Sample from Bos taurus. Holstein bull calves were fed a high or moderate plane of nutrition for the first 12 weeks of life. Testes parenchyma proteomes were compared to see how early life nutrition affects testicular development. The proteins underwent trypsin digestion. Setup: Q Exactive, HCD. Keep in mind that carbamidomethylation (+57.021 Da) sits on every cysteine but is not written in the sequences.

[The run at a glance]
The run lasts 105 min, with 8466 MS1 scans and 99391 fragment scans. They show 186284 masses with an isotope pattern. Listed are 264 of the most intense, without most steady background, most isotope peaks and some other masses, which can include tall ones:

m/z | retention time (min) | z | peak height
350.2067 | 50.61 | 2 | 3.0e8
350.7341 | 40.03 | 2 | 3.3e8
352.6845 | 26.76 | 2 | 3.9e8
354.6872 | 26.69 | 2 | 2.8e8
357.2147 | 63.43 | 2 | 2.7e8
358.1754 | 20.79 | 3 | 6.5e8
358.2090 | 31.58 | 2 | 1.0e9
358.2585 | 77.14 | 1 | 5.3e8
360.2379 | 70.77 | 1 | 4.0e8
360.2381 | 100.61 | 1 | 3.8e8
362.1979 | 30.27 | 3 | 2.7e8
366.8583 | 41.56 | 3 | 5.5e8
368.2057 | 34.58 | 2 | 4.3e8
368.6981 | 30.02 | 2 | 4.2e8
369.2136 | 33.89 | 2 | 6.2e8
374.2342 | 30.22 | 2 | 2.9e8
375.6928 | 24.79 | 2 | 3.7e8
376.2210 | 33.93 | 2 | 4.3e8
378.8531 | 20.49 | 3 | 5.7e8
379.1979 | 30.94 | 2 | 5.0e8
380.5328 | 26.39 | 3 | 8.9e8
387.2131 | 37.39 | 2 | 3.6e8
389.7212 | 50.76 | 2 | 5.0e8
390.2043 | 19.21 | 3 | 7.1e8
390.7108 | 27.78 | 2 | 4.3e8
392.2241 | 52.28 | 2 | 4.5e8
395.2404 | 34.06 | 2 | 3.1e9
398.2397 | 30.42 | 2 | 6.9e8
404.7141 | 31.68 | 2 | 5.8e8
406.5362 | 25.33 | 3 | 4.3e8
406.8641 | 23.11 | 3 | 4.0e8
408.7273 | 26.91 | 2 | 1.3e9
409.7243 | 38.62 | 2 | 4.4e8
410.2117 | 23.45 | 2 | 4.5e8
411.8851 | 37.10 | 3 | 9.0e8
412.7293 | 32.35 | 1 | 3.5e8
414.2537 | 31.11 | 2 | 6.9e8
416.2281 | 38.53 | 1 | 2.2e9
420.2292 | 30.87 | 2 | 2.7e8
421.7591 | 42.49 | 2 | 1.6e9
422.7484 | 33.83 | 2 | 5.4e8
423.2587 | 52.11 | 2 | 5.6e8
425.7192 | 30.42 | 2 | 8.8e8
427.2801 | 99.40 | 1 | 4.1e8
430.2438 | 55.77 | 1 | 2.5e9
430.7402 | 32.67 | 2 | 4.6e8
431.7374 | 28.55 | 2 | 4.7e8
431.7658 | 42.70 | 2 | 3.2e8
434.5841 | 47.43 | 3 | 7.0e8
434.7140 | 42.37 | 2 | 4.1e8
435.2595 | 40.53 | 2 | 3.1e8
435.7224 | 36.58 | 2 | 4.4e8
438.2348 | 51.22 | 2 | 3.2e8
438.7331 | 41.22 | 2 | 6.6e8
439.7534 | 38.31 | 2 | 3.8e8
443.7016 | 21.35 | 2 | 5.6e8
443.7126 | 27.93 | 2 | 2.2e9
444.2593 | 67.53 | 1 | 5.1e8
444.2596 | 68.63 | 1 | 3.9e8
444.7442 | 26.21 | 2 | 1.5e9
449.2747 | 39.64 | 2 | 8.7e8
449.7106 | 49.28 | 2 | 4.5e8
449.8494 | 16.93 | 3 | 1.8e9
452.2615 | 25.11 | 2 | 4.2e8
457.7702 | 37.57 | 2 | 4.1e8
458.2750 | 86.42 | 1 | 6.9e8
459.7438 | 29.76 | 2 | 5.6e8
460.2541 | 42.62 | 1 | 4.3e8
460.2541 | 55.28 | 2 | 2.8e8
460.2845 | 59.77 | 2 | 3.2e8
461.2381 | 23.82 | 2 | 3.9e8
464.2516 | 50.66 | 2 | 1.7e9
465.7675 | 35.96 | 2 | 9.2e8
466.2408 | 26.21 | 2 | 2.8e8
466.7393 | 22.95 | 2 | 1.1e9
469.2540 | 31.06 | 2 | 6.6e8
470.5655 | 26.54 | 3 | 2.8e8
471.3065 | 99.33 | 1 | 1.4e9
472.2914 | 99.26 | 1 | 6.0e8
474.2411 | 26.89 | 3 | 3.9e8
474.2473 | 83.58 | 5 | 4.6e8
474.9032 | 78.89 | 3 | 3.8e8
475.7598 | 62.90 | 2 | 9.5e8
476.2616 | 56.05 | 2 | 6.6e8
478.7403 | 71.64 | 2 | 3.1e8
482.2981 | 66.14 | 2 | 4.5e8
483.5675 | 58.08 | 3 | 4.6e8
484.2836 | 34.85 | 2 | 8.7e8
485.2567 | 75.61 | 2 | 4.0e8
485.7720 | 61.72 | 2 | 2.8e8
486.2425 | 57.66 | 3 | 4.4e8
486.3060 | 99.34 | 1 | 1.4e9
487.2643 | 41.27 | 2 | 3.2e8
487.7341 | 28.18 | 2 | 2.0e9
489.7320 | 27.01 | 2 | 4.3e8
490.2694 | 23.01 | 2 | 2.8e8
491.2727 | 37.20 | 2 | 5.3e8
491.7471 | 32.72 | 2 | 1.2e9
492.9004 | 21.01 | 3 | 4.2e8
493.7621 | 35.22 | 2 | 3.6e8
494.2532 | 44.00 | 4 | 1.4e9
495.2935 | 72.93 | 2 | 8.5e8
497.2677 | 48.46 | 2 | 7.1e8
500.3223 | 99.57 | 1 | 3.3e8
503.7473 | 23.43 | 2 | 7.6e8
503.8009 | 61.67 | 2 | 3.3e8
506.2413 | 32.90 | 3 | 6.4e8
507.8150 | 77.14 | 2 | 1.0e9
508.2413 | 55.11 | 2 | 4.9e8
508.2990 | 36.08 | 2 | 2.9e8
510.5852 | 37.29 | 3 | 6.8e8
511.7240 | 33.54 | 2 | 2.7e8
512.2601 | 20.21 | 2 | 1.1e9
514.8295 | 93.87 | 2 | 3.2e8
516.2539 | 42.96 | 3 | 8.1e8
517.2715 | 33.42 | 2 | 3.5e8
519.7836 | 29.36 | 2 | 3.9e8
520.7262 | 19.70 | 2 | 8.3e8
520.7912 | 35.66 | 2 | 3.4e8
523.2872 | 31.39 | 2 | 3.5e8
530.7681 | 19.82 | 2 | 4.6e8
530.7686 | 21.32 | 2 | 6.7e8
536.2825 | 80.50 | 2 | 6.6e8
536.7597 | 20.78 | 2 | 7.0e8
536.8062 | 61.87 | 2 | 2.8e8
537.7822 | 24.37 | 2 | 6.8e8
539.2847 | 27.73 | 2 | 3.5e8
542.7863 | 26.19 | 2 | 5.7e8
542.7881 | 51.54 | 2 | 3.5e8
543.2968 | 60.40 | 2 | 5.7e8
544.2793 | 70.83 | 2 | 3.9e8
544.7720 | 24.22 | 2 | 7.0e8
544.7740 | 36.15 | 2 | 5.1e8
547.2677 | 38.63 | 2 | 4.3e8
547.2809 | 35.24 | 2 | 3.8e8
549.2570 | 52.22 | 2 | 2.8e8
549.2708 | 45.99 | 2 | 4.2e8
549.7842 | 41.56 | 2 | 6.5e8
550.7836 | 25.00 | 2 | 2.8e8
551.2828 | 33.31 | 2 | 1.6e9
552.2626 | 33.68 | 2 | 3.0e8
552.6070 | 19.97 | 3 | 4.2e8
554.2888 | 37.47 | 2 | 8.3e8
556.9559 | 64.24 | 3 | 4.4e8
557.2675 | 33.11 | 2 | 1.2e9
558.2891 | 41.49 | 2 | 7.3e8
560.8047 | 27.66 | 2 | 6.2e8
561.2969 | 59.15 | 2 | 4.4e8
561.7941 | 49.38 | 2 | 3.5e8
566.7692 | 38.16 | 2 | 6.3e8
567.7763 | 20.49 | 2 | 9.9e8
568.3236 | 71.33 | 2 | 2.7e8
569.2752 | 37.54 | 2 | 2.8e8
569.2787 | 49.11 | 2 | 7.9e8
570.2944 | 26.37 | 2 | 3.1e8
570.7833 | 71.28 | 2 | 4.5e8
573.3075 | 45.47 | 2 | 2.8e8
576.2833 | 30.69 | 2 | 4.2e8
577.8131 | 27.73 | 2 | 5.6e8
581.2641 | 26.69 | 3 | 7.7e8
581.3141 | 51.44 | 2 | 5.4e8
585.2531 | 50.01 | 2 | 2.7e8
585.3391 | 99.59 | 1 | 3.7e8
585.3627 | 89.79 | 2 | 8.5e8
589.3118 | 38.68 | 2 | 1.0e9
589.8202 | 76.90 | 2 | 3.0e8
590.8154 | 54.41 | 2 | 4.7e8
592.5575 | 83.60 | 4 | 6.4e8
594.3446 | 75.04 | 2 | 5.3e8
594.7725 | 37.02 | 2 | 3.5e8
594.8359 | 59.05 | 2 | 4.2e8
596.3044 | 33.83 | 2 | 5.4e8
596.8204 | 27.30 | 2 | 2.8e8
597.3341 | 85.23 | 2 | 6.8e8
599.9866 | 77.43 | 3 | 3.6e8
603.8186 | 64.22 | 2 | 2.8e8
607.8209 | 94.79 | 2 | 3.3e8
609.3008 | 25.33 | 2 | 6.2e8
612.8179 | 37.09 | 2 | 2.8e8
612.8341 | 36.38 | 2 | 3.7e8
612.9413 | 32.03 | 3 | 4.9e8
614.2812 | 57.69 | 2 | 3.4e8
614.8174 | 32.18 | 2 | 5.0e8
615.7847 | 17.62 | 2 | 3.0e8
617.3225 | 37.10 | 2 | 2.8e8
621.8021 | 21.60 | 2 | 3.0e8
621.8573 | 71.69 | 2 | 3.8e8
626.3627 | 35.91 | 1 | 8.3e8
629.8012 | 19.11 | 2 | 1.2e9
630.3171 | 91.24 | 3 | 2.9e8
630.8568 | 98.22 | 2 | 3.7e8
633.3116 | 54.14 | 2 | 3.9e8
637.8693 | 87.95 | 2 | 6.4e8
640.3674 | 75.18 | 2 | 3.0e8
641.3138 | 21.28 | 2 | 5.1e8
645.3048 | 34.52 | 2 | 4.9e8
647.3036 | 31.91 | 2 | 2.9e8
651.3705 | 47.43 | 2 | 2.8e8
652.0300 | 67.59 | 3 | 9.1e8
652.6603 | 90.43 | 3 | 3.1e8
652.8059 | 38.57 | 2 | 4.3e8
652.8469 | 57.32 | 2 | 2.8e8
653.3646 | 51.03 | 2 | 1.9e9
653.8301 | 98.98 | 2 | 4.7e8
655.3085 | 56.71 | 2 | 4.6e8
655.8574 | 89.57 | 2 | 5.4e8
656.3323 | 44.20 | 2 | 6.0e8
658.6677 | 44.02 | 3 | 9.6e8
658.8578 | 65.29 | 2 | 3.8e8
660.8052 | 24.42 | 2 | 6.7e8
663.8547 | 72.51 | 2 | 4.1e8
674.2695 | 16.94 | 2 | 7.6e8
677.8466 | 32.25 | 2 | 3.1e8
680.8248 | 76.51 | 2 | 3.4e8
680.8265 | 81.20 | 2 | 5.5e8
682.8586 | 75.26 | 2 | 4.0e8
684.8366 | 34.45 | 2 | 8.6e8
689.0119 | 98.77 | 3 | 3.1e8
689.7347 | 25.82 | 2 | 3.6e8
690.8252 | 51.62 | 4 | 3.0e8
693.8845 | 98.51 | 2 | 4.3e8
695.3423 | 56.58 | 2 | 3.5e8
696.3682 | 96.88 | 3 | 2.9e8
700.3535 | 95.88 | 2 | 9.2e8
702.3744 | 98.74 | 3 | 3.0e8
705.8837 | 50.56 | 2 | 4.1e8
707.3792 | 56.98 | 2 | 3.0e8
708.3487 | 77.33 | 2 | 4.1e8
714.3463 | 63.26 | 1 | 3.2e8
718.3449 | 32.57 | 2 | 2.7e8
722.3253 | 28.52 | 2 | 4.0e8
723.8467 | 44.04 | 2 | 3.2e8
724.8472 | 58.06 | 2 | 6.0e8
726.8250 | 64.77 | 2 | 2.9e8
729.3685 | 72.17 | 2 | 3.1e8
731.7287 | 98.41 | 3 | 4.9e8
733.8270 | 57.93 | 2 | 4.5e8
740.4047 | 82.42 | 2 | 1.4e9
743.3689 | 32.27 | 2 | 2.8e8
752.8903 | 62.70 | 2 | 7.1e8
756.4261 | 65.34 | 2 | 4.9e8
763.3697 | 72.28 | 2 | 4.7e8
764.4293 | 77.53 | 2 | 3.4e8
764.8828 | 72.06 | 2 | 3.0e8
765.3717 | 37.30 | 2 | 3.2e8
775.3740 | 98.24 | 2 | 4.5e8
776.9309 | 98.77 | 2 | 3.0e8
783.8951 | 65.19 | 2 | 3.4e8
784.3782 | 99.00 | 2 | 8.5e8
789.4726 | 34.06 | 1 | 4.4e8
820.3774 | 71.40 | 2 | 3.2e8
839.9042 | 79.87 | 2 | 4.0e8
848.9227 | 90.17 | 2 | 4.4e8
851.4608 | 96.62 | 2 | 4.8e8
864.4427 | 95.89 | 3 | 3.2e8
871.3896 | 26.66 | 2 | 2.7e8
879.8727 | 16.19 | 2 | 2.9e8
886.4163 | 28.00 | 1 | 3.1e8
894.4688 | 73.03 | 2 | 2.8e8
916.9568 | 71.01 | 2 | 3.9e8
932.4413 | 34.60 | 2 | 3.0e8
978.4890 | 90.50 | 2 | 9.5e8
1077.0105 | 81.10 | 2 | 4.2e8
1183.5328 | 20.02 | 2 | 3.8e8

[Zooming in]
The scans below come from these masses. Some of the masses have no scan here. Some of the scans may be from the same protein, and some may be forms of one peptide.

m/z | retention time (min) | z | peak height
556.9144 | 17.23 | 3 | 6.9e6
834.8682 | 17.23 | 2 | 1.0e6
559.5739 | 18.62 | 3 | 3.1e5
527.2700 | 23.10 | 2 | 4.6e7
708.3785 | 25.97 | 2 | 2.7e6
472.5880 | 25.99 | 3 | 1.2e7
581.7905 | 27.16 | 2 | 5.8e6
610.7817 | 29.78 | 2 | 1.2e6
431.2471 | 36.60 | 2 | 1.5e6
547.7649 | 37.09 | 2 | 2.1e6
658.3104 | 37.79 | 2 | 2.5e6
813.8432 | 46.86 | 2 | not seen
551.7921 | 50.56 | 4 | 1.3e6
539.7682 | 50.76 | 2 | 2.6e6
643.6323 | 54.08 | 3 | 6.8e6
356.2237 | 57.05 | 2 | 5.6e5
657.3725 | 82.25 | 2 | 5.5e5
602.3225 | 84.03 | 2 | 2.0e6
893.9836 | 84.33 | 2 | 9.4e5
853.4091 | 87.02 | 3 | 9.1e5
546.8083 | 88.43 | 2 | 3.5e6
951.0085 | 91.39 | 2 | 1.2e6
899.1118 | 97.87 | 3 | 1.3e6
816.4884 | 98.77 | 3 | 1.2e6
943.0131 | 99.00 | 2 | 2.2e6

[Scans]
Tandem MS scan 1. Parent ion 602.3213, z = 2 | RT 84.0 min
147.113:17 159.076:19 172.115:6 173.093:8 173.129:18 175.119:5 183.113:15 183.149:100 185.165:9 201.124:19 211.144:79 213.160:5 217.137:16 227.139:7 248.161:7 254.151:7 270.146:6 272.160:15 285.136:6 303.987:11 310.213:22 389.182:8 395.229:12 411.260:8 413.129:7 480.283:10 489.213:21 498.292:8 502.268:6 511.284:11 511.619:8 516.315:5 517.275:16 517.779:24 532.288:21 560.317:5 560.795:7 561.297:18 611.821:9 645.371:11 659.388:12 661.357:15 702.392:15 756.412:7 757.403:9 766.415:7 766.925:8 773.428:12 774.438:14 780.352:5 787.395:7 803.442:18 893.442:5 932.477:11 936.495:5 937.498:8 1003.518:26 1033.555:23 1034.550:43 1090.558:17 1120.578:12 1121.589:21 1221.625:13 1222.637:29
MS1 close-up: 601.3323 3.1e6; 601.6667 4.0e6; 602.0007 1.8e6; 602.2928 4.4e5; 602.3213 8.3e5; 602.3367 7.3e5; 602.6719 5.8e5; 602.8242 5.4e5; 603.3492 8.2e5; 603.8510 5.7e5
Assignments:
173.13: a2
175.12: y1
183.11: b2-H2O
201.12: b2
254.15: b3-H2O
272.16: b3
502.27: y8²⁺
516.32: y4
702.39: y5
803.44: y6
932.48: y7
1003.52: y8
1090.56: y9
Interpretation: LSAETWDLLR
Confidence in the match: 0.99
Further peaks fit a co-eluting peptide: TGIPIVTSPYQIHFTK (3+, m/z 601.33): y1 147.11, b2 159.08, y2 248.16, y3 395.23, y4 532.29, y5 645.37, y6 773.43, y7 936.50, y8 1033.56, y9 1120.58, y10 1221.63

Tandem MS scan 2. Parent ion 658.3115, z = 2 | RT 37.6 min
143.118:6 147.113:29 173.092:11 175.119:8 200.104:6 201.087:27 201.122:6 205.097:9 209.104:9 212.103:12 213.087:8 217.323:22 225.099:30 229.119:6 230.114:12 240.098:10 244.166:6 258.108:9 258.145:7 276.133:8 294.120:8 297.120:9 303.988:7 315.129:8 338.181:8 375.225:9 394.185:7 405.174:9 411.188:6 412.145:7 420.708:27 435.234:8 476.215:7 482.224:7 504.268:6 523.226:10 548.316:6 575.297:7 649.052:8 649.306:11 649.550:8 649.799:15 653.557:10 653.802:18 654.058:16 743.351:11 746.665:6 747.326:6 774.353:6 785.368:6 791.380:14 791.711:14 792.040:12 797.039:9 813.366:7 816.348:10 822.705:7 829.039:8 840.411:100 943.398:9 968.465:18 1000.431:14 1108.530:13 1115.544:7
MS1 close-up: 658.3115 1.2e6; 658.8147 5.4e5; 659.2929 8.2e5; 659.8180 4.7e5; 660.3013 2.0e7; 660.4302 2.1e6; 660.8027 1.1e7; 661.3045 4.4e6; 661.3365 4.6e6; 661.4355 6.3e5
Assignments:
147.11: y1
173.09: a2
201.09: b2
276.13: int FGA
405.17: b4
411.19: int PPTD
420.71: y8²⁺
476.22: b5
482.22: int PPTDA
649.31: parent-H2O²⁺
649.80: parent-NH3²⁺
743.35: y7
840.41: y8
968.47: y10
1115.54: y11
Interpretation: AEFGAPPTDAPDK
Confidence in the match: 0.99

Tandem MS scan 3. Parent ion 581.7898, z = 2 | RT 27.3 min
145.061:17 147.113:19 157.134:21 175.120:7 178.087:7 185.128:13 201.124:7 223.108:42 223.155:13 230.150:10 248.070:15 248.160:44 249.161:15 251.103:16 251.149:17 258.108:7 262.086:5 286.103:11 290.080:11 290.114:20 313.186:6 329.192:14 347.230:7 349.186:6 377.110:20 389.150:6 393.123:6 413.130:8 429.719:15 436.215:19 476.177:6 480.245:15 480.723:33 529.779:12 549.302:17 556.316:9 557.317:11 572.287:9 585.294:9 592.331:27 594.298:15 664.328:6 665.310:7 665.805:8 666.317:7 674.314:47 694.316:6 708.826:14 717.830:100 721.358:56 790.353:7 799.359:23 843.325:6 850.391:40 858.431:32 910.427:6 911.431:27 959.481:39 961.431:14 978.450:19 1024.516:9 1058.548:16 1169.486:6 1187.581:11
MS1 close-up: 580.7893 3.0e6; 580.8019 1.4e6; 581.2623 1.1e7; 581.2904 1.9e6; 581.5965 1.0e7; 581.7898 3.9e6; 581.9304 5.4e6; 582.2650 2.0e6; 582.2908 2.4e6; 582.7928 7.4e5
Assignments:
157.13: a2
175.12: y1
185.13: b2
313.19: b3
349.19: y3
436.22: y4
480.72: y9-H2O²⁺
549.30: y5
664.33: y6
721.36: y7
850.39: y8
961.43: y9-NH3
978.45: y9
Interpretation: ALQEGDLSSSR
Confidence in the match: 0.99
Further peaks fit a co-eluting peptide: GSYSCEVTHEGSTVTK (3+, m/z 581.26): b2 145.06, y1 147.11, y2 248.16, y3 347.23, y6 592.33, y8 858.43, y9 959.48, y10 1058.55

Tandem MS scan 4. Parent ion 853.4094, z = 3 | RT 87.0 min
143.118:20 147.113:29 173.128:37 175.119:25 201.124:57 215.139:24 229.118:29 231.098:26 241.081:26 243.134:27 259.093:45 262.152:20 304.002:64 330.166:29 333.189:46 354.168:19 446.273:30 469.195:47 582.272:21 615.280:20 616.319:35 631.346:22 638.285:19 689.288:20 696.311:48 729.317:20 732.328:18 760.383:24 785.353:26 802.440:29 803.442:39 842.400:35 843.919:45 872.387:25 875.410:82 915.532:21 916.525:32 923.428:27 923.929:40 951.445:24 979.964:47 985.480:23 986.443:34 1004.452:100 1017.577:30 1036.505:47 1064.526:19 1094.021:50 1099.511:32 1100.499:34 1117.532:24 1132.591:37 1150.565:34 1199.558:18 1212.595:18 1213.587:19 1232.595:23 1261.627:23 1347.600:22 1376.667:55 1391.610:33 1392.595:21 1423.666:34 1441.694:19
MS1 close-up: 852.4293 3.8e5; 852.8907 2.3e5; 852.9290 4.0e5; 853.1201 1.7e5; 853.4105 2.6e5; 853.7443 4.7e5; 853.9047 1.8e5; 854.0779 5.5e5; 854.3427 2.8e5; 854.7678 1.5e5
Assignments:
147.11: y1
201.12: int ID-CO
215.14: int EI-CO
229.12: int ID
231.10: a2
241.08: b2-H2O
243.13: int EI
259.09: b2
354.17: b3-H2O
469.20: b4-H2O
582.27: b5-H2O
631.35: y5
760.38: y6
842.40: b14²⁺
875.41: y7
923.43: y15²⁺
923.93: y15²⁺ 13C
979.96: y16²⁺
986.44: y8-H2O
1004.45: y8
1036.51: y17²⁺
1094.02: y18²⁺
1099.51: y9-H2O
1100.50: y9-NH3
1117.53: y9
1150.57: y19²⁺
1347.60: y11
1423.67: b12-H2O
1441.69: b12
Interpretation: EEIDLLNRDLDDIEDENEQLK
Confidence in the match: 0.99

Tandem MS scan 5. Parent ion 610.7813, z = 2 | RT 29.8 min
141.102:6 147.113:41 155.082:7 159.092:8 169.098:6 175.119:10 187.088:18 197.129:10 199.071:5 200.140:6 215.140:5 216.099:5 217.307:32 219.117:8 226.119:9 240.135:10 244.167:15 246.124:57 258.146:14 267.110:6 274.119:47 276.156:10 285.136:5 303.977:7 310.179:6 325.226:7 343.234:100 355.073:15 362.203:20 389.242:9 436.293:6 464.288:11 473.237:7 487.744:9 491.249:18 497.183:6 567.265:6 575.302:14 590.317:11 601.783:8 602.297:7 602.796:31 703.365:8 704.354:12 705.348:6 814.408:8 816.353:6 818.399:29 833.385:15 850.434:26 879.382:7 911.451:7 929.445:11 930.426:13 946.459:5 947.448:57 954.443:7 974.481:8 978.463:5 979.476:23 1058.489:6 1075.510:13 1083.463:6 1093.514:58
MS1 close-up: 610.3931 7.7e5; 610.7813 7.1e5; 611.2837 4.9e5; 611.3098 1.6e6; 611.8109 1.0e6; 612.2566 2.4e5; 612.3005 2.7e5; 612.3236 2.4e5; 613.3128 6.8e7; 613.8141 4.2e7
Assignments:
147.11: y1
159.09: imm. W
246.12: a2
258.15: y2-NH3
274.12: b2
362.20: y3
473.24: y4-H2O
491.25: y4
567.27: y9²⁺
590.32: y5
601.78: parent-H2O²⁺
704.35: y6
818.40: y7
929.45: y8-H2O
930.43: y8-NH3
947.45: y8
Interpretation: SWENNVESQK
Confidence in the match: 0.99
Further peaks fit a co-eluting peptide: KNEFQGELEK (2+, m/z 611.31): y2 276.16, y3 389.24, y5 575.30, y6 703.37, b7 833.39, y7 850.43, b8 946.46, y8 979.48, b9 1075.51, y9 1093.51

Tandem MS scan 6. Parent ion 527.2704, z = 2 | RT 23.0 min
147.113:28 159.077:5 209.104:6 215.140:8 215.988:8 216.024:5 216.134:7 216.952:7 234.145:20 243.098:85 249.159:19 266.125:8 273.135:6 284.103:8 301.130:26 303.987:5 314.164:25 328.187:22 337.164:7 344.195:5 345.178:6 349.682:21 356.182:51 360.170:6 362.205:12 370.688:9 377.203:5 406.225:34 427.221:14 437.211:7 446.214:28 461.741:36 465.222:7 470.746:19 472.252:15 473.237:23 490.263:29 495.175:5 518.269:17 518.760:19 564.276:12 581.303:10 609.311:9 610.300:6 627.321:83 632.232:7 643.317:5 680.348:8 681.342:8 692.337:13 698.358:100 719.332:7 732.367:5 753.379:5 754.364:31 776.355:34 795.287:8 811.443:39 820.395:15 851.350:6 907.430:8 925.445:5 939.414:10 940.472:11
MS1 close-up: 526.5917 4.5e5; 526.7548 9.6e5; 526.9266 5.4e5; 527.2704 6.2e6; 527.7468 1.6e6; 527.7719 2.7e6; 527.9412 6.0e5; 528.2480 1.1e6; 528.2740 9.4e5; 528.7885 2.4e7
Assignments:
147.11: y1
209.10: int AH
216.13: y2-H2O
234.15: y2
243.10: b2
266.13: int HQ
314.16: y5²⁺
328.19: a3
337.16: int AHQ
344.20: y3-H2O
345.18: y3-NH3
349.68: y6²⁺
356.18: b3
362.21: y3
406.23: y7²⁺
427.22: b4
461.74: y8-H2O²⁺
465.22: int AHQQ
470.75: y8²⁺
472.25: y4-H2O
473.24: y4-NH3
490.26: y4
518.27: parent-H2O²⁺
518.76: parent-NH3²⁺
564.28: b5
609.31: y5-H2O
610.30: y5-NH3
627.32: y5
680.35: y6-H2O
692.34: b6
698.36: y6
811.44: y7
820.40: b7
907.43: b8
Interpretation: (ac)-AELAHQQSK
Confidence in the match: 0.99

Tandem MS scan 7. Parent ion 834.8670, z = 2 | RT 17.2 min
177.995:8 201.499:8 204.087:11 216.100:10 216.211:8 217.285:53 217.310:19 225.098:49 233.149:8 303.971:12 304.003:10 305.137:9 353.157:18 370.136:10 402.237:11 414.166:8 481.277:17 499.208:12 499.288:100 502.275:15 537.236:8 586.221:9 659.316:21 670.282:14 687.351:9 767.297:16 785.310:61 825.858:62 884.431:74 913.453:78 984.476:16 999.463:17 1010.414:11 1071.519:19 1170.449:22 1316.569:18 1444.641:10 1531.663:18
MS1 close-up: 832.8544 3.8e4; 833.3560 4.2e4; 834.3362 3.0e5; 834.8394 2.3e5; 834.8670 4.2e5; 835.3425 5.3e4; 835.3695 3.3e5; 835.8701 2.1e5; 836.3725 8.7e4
Assignments:
216.10: int SQ
225.10: b2
353.16: b3
402.24: y4
481.28: y5-H2O
499.29: y5
537.24: b5-H2O
659.32: y6
670.28: b6
767.30: b7-H2O
785.31: b7
825.86: parent-H2O²⁺
884.43: y8
999.46: y9
1010.41: b9
1170.45: b10
1316.57: y12
1444.64: y13
1531.66: y14
Interpretation: HSQTTDDPQCPPGTK
Confidence in the match: 0.99

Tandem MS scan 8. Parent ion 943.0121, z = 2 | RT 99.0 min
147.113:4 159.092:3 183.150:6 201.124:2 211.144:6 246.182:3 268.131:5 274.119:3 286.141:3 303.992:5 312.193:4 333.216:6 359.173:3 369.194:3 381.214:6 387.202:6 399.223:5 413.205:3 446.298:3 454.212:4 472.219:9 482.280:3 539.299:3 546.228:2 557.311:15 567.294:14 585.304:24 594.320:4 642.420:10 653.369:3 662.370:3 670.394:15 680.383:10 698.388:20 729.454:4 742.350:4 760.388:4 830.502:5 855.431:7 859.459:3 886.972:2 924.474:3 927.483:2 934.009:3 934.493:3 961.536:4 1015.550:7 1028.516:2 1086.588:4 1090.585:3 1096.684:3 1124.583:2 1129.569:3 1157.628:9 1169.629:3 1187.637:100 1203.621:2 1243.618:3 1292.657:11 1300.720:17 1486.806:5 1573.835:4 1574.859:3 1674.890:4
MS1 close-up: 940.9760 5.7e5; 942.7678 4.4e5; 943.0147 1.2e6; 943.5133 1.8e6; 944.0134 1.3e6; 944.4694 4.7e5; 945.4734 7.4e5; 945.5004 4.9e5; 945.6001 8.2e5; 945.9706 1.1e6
Assignments:
147.11: y1
159.09: imm. W
183.15: a2
201.12: int IS
211.14: b2
246.18: y2
268.13: int PTS-H2O
274.12: int SW
286.14: int PTS
312.19: b3
333.22: y3
369.19: int SWL-H2O
381.21: b4-H2O
387.20: int SWL
399.22: b4
446.30: y4
472.22: int PTSW
546.23: int PEMTS
557.31: a5
567.29: b5-H2O
585.30: b5
594.32: y11²⁺
642.42: y6
670.39: a6
680.38: b6-H2O
698.39: b6
729.45: y7
830.50: y8
934.01: parent-H2O²⁺
934.49: parent-NH3²⁺
961.54: y9
1090.59: y10
1169.63: y11-H2O
1187.64: y11
1243.62: b11
1300.72: y12
1486.81: y13
1573.84: y14
1674.89: y15
Interpretation: LPTSWLPEMTSPVISVK
Confidence in the match: 0.99

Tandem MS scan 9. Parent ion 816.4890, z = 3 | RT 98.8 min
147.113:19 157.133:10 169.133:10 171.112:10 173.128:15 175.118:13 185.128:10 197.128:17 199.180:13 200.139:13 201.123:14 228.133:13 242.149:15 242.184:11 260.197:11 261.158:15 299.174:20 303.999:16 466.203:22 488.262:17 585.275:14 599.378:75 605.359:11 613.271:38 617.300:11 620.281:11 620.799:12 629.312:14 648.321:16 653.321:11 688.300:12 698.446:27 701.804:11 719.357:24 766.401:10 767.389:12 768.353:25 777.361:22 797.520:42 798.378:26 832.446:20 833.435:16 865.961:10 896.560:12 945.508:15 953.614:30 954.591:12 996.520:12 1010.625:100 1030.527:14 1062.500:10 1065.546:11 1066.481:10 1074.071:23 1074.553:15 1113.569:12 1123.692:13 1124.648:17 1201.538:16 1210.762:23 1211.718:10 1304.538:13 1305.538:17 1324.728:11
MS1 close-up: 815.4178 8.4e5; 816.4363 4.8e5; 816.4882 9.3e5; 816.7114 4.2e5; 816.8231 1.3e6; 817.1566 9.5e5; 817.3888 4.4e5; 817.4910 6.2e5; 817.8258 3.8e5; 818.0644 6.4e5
Assignments:
147.11: y1
228.13: int IGG
242.18: b2
260.20: y2
599.38: y5
698.45: y6
797.52: y7
953.61: y9
1010.63: y10
1123.69: y11
1124.65: b10
1210.76: y12
1324.73: b12
Interpretation: IKPTTLQVENISIGGVVVPLELK
Confidence in the match: 0.99

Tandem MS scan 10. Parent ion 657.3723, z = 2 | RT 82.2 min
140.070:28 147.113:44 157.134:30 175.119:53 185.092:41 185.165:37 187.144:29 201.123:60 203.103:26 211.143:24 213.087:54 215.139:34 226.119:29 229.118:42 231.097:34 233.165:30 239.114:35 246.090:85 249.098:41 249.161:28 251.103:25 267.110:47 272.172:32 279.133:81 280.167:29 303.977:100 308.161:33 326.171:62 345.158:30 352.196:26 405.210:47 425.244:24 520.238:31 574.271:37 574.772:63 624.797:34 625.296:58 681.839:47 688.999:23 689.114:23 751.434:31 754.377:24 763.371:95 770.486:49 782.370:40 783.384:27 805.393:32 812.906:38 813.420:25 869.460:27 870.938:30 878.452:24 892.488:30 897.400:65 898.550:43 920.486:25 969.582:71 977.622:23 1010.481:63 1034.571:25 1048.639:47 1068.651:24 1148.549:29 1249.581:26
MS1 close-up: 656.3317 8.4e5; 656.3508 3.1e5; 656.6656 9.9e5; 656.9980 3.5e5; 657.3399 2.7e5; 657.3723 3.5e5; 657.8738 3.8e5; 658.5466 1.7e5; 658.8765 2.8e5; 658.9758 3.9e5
Assignments:
175.12: y1
246.09: b2
345.16: b3
770.49: y7
898.55: y8
969.58: y9
1068.65: y10
Interpretation: MNVAQLQLALGR
Confidence in the match: 0.90
Further peaks fit a co-eluting peptide: ETLVYLTHLDYVDTER (3+, m/z 656.33): b2 231.10, y3 405.21, y4 520.24, y6 782.37, y7 897.40, y8 1010.48

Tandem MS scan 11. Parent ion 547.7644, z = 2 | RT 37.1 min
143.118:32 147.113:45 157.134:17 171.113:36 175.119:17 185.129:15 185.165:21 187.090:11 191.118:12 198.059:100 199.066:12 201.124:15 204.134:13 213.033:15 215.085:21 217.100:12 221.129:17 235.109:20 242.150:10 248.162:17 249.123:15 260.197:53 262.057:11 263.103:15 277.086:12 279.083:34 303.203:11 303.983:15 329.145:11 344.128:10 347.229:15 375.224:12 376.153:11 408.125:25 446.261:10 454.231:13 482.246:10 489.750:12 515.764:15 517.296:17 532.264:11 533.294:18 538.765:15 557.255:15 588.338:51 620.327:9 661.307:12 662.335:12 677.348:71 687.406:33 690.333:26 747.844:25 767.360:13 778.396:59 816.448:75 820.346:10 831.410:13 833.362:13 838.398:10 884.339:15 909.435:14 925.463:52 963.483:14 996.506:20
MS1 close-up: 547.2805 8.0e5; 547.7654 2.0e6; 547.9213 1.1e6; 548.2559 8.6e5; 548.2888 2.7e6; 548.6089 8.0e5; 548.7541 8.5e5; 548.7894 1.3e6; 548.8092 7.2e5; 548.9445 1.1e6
Assignments:
147.11: y1
215.09: b2-CH4SO
242.15: int VAA
260.20: y2
279.08: b2
329.15: int AAAD
344.13: b3-CH4SO
375.22: y3
376.15: int M(ox)EV
408.13: b3
446.26: y4
482.25: y9²⁺
515.76: parent-CH4SO²⁺
517.30: y5
538.77: parent-H2O²⁺
588.34: y6
687.41: y7
816.45: y8
963.48: y9
Interpretation: MM(ox)EVAAADIK
Confidence in the match: 0.99

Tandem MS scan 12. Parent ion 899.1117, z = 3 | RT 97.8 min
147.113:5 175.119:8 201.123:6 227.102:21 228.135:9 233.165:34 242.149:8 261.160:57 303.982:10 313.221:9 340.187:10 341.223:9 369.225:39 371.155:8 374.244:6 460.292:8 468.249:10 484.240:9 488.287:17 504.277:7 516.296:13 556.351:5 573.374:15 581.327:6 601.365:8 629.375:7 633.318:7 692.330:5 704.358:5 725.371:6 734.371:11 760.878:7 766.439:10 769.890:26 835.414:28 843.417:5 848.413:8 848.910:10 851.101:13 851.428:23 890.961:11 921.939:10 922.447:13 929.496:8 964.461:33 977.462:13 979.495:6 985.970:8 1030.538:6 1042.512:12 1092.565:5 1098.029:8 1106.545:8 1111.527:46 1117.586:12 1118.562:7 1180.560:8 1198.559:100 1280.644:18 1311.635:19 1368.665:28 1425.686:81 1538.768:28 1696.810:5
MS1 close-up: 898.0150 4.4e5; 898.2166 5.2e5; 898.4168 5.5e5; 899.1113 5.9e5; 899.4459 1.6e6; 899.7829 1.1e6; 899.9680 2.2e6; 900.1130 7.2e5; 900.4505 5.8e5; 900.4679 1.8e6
Assignments:
175.12: y1
340.19: int PEL
369.23: y3
371.16: b4
468.25: int PELQ
484.24: b5
516.30: y4
581.33: int PELQL
629.38: y5
725.37: b7
766.44: y6
835.41: b8-H2O
848.41: y14²⁺
848.91: y14²⁺ 13C
921.94: y15²⁺
922.45: y15²⁺ 13C
929.50: y7
977.46: y16-NH3²⁺
985.97: y16²⁺
1030.54: y8
1042.51: y17²⁺
1098.03: y18-NH3²⁺
1106.55: y18²⁺
1117.59: y9
1280.64: y10
Interpretation: GSPELQLQFSNDVYSTYHLFPPR
Confidence in the match: 0.99
Further peaks fit a co-eluting peptide: LFIGGLSFETTEESLR (2+, m/z 899.97): b2 261.16, b3 374.24, b5 488.29, y4 504.28, y5 633.32, y6 734.37, y8 964.46, y9 1111.53, y10 1198.56, y11 1311.64, y12 1368.67, y13 1425.69, y14 1538.77

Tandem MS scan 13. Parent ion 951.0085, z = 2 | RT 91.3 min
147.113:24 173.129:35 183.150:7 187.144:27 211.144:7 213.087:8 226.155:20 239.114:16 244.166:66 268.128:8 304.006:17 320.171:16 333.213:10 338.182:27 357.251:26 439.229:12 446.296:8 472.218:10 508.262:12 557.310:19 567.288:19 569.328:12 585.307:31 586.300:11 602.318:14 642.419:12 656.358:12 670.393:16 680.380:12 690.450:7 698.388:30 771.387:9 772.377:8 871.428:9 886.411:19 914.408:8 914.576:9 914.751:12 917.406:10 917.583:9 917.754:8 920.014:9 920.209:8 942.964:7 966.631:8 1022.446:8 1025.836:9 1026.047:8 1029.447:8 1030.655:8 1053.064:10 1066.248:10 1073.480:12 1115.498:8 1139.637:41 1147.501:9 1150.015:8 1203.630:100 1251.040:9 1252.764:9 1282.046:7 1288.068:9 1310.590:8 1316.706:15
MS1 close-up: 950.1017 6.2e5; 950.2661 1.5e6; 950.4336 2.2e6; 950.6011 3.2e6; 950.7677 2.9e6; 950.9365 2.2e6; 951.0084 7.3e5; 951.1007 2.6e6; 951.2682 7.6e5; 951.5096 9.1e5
Against scan 8, this peptide measures about 15.99 Da heavier. Shared peaks include scan 8's b2, b5, b6, y1, y3, y4 and y6. Moved by the same mass, divided by the ion's charge: scan 8's y11 to 1203.63, y11²⁺ to 602.32, y12 to 1316.71.
Assignments:
147.11: y1
183.15: a2
211.14: b2
333.21: y3
446.30: y4
472.22: int PTSW
557.31: a5
567.29: b5-H2O
585.31: b5
602.32: y11²⁺
642.42: y6
670.39: a6
680.38: b6-H2O
698.39: b6
1139.64: y11-CH4SO
1203.63: y11
1316.71: y12
Interpretation: LPTSWLPEM(ox)TSPVISVK
Confidence in the match: 0.90

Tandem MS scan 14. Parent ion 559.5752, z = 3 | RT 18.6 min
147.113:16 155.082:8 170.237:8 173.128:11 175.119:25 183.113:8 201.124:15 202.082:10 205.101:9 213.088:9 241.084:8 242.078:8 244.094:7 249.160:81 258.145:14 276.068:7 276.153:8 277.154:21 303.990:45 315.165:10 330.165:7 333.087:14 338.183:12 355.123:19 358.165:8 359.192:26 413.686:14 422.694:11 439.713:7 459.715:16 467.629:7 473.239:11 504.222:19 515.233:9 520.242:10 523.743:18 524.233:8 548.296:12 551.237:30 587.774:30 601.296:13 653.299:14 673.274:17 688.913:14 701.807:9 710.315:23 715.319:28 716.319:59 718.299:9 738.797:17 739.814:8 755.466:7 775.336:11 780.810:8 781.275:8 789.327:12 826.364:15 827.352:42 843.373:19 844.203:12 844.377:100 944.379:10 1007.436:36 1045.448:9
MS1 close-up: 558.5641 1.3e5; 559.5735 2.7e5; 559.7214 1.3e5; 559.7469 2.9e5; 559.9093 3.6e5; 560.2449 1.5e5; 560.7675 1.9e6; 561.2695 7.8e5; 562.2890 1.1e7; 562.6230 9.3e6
Assignments:
147.11: y1
173.13: a2
183.11: b2-H2O
201.12: b2
258.15: y2-H2O
276.15: y2
673.27: y12²⁺
715.32: b7-H2O
738.80: y13²⁺
780.81: y14-NH3²⁺
789.33: y14²⁺
944.38: y8
1045.45: y9
Interpretation: VTMNGETTHGDEEEK
Confidence in the match: 0.99

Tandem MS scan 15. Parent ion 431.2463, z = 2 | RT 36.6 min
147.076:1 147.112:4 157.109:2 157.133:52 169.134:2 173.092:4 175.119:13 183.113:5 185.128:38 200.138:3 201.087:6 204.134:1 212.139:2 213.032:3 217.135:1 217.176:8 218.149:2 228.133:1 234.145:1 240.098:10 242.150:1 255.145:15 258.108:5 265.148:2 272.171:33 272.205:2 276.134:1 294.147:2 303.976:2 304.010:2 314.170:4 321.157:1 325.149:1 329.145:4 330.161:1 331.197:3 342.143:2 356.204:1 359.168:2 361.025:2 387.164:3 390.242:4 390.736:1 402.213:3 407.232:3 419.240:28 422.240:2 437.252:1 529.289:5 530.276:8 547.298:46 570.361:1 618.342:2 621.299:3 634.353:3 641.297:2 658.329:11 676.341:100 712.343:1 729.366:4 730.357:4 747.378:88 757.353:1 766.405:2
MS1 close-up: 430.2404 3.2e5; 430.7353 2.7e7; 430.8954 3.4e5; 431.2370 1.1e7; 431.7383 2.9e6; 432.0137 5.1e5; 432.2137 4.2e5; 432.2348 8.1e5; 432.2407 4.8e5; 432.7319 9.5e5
Assignments:
147.11: y1
200.14: a2
228.13: b2
276.13: y2-H2O
294.15: y2
325.15: b3-NH3
407.23: y3
422.24: parent-H2O²⁺
437.25: b4-H2O
570.36: y5-CH4SO
634.35: y5
Interpretation: QVNILM(ox)K
Confidence in the match: 0.40
Further peaks fit a co-eluting peptide: LAEQFPR (2+, m/z 430.74): y1 175.12, b2 185.13, y2 272.17, b3 314.17, y3 419.24, y4 547.30, y5 676.34, y6 747.38

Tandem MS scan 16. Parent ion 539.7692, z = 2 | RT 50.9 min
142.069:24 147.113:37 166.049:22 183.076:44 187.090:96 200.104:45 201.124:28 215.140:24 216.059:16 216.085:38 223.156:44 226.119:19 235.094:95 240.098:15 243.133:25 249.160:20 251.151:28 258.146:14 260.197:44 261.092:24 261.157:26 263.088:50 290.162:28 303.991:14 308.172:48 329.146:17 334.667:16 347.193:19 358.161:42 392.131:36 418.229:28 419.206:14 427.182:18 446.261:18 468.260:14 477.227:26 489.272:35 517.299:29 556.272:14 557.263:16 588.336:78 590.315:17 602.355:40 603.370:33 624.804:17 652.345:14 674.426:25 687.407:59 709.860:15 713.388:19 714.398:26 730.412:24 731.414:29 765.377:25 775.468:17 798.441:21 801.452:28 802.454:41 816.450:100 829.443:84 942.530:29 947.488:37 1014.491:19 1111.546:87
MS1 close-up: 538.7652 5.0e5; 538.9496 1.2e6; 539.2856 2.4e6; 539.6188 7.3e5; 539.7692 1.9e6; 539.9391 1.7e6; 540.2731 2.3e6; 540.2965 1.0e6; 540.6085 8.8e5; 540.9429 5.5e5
Compared with scan 11, this peptide measures about 15.99 Da lighter. The peaks in common include scan 11's y1, y2, y4, y5, y6, y7 and y8. Shifted by that mass: scan 11's b2 to 263.09, b3 to 392.13, y9 to 947.49.
Assignments:
147.11: y1
235.09: a2
260.20: y2
263.09: b2
329.15: int AAAD
392.13: b3
446.26: y4
517.30: y5
588.34: y6
687.41: y7
798.44: y8-H2O
816.45: y8
947.49: y9
Interpretation: MMEVAAADIK
Confidence in the match: 0.99
Further peaks fit a co-eluting peptide: IEDLSQQAQLAAAEK (3+, m/z 538.95): b2 243.13, y3 347.19, b3 358.16, y4 418.23, y6 602.36, y7 730.41, y8 801.45

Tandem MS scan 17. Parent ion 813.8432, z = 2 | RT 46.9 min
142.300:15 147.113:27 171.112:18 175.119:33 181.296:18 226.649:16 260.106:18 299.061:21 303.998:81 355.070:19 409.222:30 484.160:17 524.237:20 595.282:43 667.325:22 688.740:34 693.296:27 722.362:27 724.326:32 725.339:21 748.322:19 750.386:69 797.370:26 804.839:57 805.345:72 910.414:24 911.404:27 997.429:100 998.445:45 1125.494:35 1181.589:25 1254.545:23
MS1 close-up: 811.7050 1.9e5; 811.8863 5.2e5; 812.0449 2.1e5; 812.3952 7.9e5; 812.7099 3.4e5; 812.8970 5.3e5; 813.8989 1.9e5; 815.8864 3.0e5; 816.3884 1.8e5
Assignments:
175.12: y1
409.22: y3
484.16: b4-H2O
524.24: y4
595.28: y5
724.33: y6
804.84: parent-H2O²⁺
805.35: parent-H2O²⁺ 13C
910.41: y7
997.43: y8
1125.49: y9
1254.55: y10
Interpretation: QDEEQSWEADYAR
Confidence in the match: 0.90

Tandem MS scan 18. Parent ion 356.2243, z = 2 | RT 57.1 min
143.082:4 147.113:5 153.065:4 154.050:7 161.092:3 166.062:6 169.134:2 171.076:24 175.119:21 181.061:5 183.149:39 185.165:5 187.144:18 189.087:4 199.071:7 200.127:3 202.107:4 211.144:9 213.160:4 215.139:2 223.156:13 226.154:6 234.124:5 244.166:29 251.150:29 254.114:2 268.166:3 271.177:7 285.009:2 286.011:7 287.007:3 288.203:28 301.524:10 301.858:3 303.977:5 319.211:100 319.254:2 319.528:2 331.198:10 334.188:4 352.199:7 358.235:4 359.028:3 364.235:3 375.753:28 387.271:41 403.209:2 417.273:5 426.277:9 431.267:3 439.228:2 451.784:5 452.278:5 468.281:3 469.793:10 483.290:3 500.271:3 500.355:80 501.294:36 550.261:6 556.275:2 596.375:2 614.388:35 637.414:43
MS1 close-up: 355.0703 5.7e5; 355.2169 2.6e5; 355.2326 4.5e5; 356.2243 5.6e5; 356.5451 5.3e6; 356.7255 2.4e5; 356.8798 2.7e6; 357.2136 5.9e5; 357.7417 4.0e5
Assignments:
147.11: y1
183.15: a2
211.14: b2
226.15: y2-H2O
244.17: y2
268.17: int AVP
468.28: b5
483.29: y5-H2O
596.38: y6-H2O
614.39: y6
Interpretation: PLSAVPK
Confidence in the match: 0.20
Not ruled out: LPVGTPK, 0.10

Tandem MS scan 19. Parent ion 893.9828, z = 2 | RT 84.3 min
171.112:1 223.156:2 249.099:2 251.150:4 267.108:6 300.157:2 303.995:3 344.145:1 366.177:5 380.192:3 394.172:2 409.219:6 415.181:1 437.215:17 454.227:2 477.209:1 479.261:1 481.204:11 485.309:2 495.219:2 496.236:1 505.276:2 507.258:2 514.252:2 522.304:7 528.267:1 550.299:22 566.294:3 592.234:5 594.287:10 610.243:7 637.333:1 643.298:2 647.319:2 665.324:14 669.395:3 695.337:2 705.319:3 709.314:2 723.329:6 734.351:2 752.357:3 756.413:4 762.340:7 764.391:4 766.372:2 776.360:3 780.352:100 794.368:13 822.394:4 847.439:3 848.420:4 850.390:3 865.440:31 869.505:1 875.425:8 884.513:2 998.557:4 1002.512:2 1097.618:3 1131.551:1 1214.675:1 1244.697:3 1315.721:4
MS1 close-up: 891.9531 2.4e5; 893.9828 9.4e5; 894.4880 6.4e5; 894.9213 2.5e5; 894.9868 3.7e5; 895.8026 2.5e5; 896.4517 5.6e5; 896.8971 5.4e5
Assignments:
454.23: b5-H2O
485.31: y4
669.40: y6
756.41: y7
869.51: y8
998.56: y9
1097.62: y10
1244.70: y11
1315.72: y12
Interpretation: SSPTVAFVELSPSPQLK
Confidence in the match: 0.90

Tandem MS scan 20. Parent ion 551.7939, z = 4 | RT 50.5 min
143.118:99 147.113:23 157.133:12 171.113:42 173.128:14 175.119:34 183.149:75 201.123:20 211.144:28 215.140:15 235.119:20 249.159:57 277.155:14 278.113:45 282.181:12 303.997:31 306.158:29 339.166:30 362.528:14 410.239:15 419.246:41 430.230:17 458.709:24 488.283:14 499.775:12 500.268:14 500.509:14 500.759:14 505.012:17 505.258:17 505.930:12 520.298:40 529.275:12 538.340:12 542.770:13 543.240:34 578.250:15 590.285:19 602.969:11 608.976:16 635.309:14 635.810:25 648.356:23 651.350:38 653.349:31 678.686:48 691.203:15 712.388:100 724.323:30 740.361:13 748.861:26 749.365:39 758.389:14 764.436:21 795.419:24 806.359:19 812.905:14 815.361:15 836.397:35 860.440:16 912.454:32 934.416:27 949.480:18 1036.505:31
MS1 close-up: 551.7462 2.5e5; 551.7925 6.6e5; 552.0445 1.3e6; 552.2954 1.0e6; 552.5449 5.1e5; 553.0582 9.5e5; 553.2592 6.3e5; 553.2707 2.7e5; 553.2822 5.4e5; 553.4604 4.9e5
Assignments:
143.12: a2
171.11: b2
175.12: y1
282.18: int PIA
306.16: y2
410.24: int PIAQ
419.25: y3
520.30: y4
635.31: y5
635.81: y11²⁺
678.69: y18³⁺
740.36: y13-NH3²⁺
748.86: y13²⁺
749.37: y6
812.91: y14²⁺
836.40: y7
912.45: y16²⁺
949.48: y8
1036.51: y9
Interpretation: AVPIAQKPEPHSLSNDTLMR
Confidence in the match: 0.99

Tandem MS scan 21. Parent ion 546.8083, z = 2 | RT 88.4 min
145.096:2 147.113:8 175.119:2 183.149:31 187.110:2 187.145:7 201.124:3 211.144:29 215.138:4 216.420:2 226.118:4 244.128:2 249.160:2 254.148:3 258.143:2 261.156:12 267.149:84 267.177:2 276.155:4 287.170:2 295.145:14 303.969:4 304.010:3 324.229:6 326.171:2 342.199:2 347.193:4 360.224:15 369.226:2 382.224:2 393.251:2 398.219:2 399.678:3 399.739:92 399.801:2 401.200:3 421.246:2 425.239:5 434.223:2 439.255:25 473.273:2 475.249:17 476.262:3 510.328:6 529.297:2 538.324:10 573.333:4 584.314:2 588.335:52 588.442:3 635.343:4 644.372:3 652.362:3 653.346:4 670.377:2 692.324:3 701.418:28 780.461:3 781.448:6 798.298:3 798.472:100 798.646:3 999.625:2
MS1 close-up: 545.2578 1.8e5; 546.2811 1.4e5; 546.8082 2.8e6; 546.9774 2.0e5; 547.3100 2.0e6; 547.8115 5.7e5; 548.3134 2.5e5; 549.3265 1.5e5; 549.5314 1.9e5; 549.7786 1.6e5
Assignments:
147.11: y1
183.15: int PL-CO
211.14: int PL
244.13: y2-NH3
261.16: y2
267.15: a2
295.15: b2
324.23: int PLI
342.20: int LID
360.22: y3
399.74: y7²⁺
439.26: int PLID
473.27: y8²⁺
475.25: y4
538.32: int PLIDV
588.34: y5
652.36: int PLIDVN
701.42: y6
780.46: y7-H2O
781.45: y7-NH3
798.47: y7
Interpretation: FFPLIDVNK
Confidence in the match: 0.99

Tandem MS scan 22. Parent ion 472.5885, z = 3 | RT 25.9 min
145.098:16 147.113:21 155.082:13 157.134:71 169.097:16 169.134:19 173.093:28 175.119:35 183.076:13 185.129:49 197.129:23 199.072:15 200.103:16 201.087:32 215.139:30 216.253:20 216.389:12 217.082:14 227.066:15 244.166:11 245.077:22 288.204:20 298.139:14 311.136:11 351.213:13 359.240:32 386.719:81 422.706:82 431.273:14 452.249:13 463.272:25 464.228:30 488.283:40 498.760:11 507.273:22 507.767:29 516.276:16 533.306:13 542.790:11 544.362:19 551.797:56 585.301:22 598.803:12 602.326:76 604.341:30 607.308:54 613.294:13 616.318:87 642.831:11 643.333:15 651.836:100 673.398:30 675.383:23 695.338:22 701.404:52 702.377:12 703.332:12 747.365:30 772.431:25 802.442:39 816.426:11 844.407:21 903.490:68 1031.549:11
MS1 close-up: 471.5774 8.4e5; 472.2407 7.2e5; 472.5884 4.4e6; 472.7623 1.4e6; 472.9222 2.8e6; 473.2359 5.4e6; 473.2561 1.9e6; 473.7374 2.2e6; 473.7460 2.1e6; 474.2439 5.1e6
Assignments:
147.11: y1
157.13: a2
173.09: int AE-CO
183.08: int AE-H2O
185.13: b2
200.10: int AQ
201.09: int AE
431.27: y3
452.25: y7²⁺
507.27: y8-H2O²⁺
507.77: y8-NH3²⁺
516.28: y8²⁺
542.79: y9-H2O²⁺
544.36: y4
551.80: y9²⁺
607.31: y10-H2O²⁺
616.32: y10²⁺
642.83: y11-H2O²⁺
643.33: y11-H2O²⁺ 13C
651.84: y11²⁺
673.40: y5
802.44: y6
903.49: y7
1031.55: y8
Interpretation: LAEAQTEELRQK
Confidence in the match: 0.99

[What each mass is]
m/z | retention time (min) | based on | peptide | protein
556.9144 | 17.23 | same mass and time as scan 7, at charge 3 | HSQTTDDPQCPPGTK | COL4A1
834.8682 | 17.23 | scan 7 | HSQTTDDPQCPPGTK | COL4A1
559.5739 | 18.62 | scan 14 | VTMNGETTHGDEEEK | LIMCH1
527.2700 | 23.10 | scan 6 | (ac)-AELAHQQSK | DCPS
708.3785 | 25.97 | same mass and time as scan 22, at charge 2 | LAEAQTEELRQK | DIABLO
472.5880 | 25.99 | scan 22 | LAEAQTEELRQK | DIABLO
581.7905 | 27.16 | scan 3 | ALQEGDLSSSR | EXOC1
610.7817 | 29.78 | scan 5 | SWENNVESQK | CAPRIN2
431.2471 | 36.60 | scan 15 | QVNILM(ox)K (only a guess) | EXOC1, if the peptide is right
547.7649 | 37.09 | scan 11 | MM(ox)EVAAADIK | CNDP2
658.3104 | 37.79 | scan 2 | AEFGAPPTDAPDK | EXOSC8
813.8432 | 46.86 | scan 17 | QDEEQSWEADYAR | CAPRIN2
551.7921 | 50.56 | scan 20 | AVPIAQKPEPHSLSNDTLMR | DIABLO
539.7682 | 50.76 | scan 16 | MMEVAAADIK | CNDP2
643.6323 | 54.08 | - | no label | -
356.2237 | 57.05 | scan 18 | PLSAVPK (only a guess) | -
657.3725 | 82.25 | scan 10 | MNVAQLQLALGR | GPSM1
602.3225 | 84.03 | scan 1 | LSAETWDLLR | GPSM1
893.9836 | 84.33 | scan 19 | SSPTVAFVELSPSPQLK | LIMCH1
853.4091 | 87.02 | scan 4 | EEIDLLNRDLDDIEDENEQLK | PAWR
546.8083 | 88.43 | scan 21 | FFPLIDVNK | RPA1
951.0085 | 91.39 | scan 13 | LPTSWLPEM(ox)TSPVISVK | CXADR
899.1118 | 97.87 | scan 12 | GSPELQLQFSNDVYSTYHLFPPR | DCPS
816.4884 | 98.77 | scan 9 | IKPTTLQVENISIGGVVVPLELK | CNRIP1
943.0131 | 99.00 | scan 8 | LPTSWLPEMTSPVISVK | CXADR

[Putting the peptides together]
- Scans 1 and 10: 2 peptides of G-protein-signaling modulator 1 (GPSM1, A0A3Q1MKT3). These scans cover residues 402-413 and 441-450 of its 705 residues.
- Scans 5 and 17: 2 peptides of Caprin family member 2 (CAPRIN2, A0A3Q1MWB6). These scans cover residues 328-340 and 491-500 of its 1029 residues.
- Scans 6 and 12: 2 peptides of m7GpppX diphosphatase (DCPS, Q8MJJ7). These scans cover residues 2-10 and 100-122 of its 337 residues.
- Scans 14 and 19: 2 peptides of LIM and calponin homology domains 1 (LIMCH1, A0A3Q1MRR5). These scans cover residues 1104-1118 and 1214-1230 of its 1626 residues.
- Scans 20 and 22: 2 peptides of Diablo IAP-binding mitochondrial protein (DIABLO, A0AAA9T9X9). These scans cover residues 102-121 and 254-265 of its 286 residues.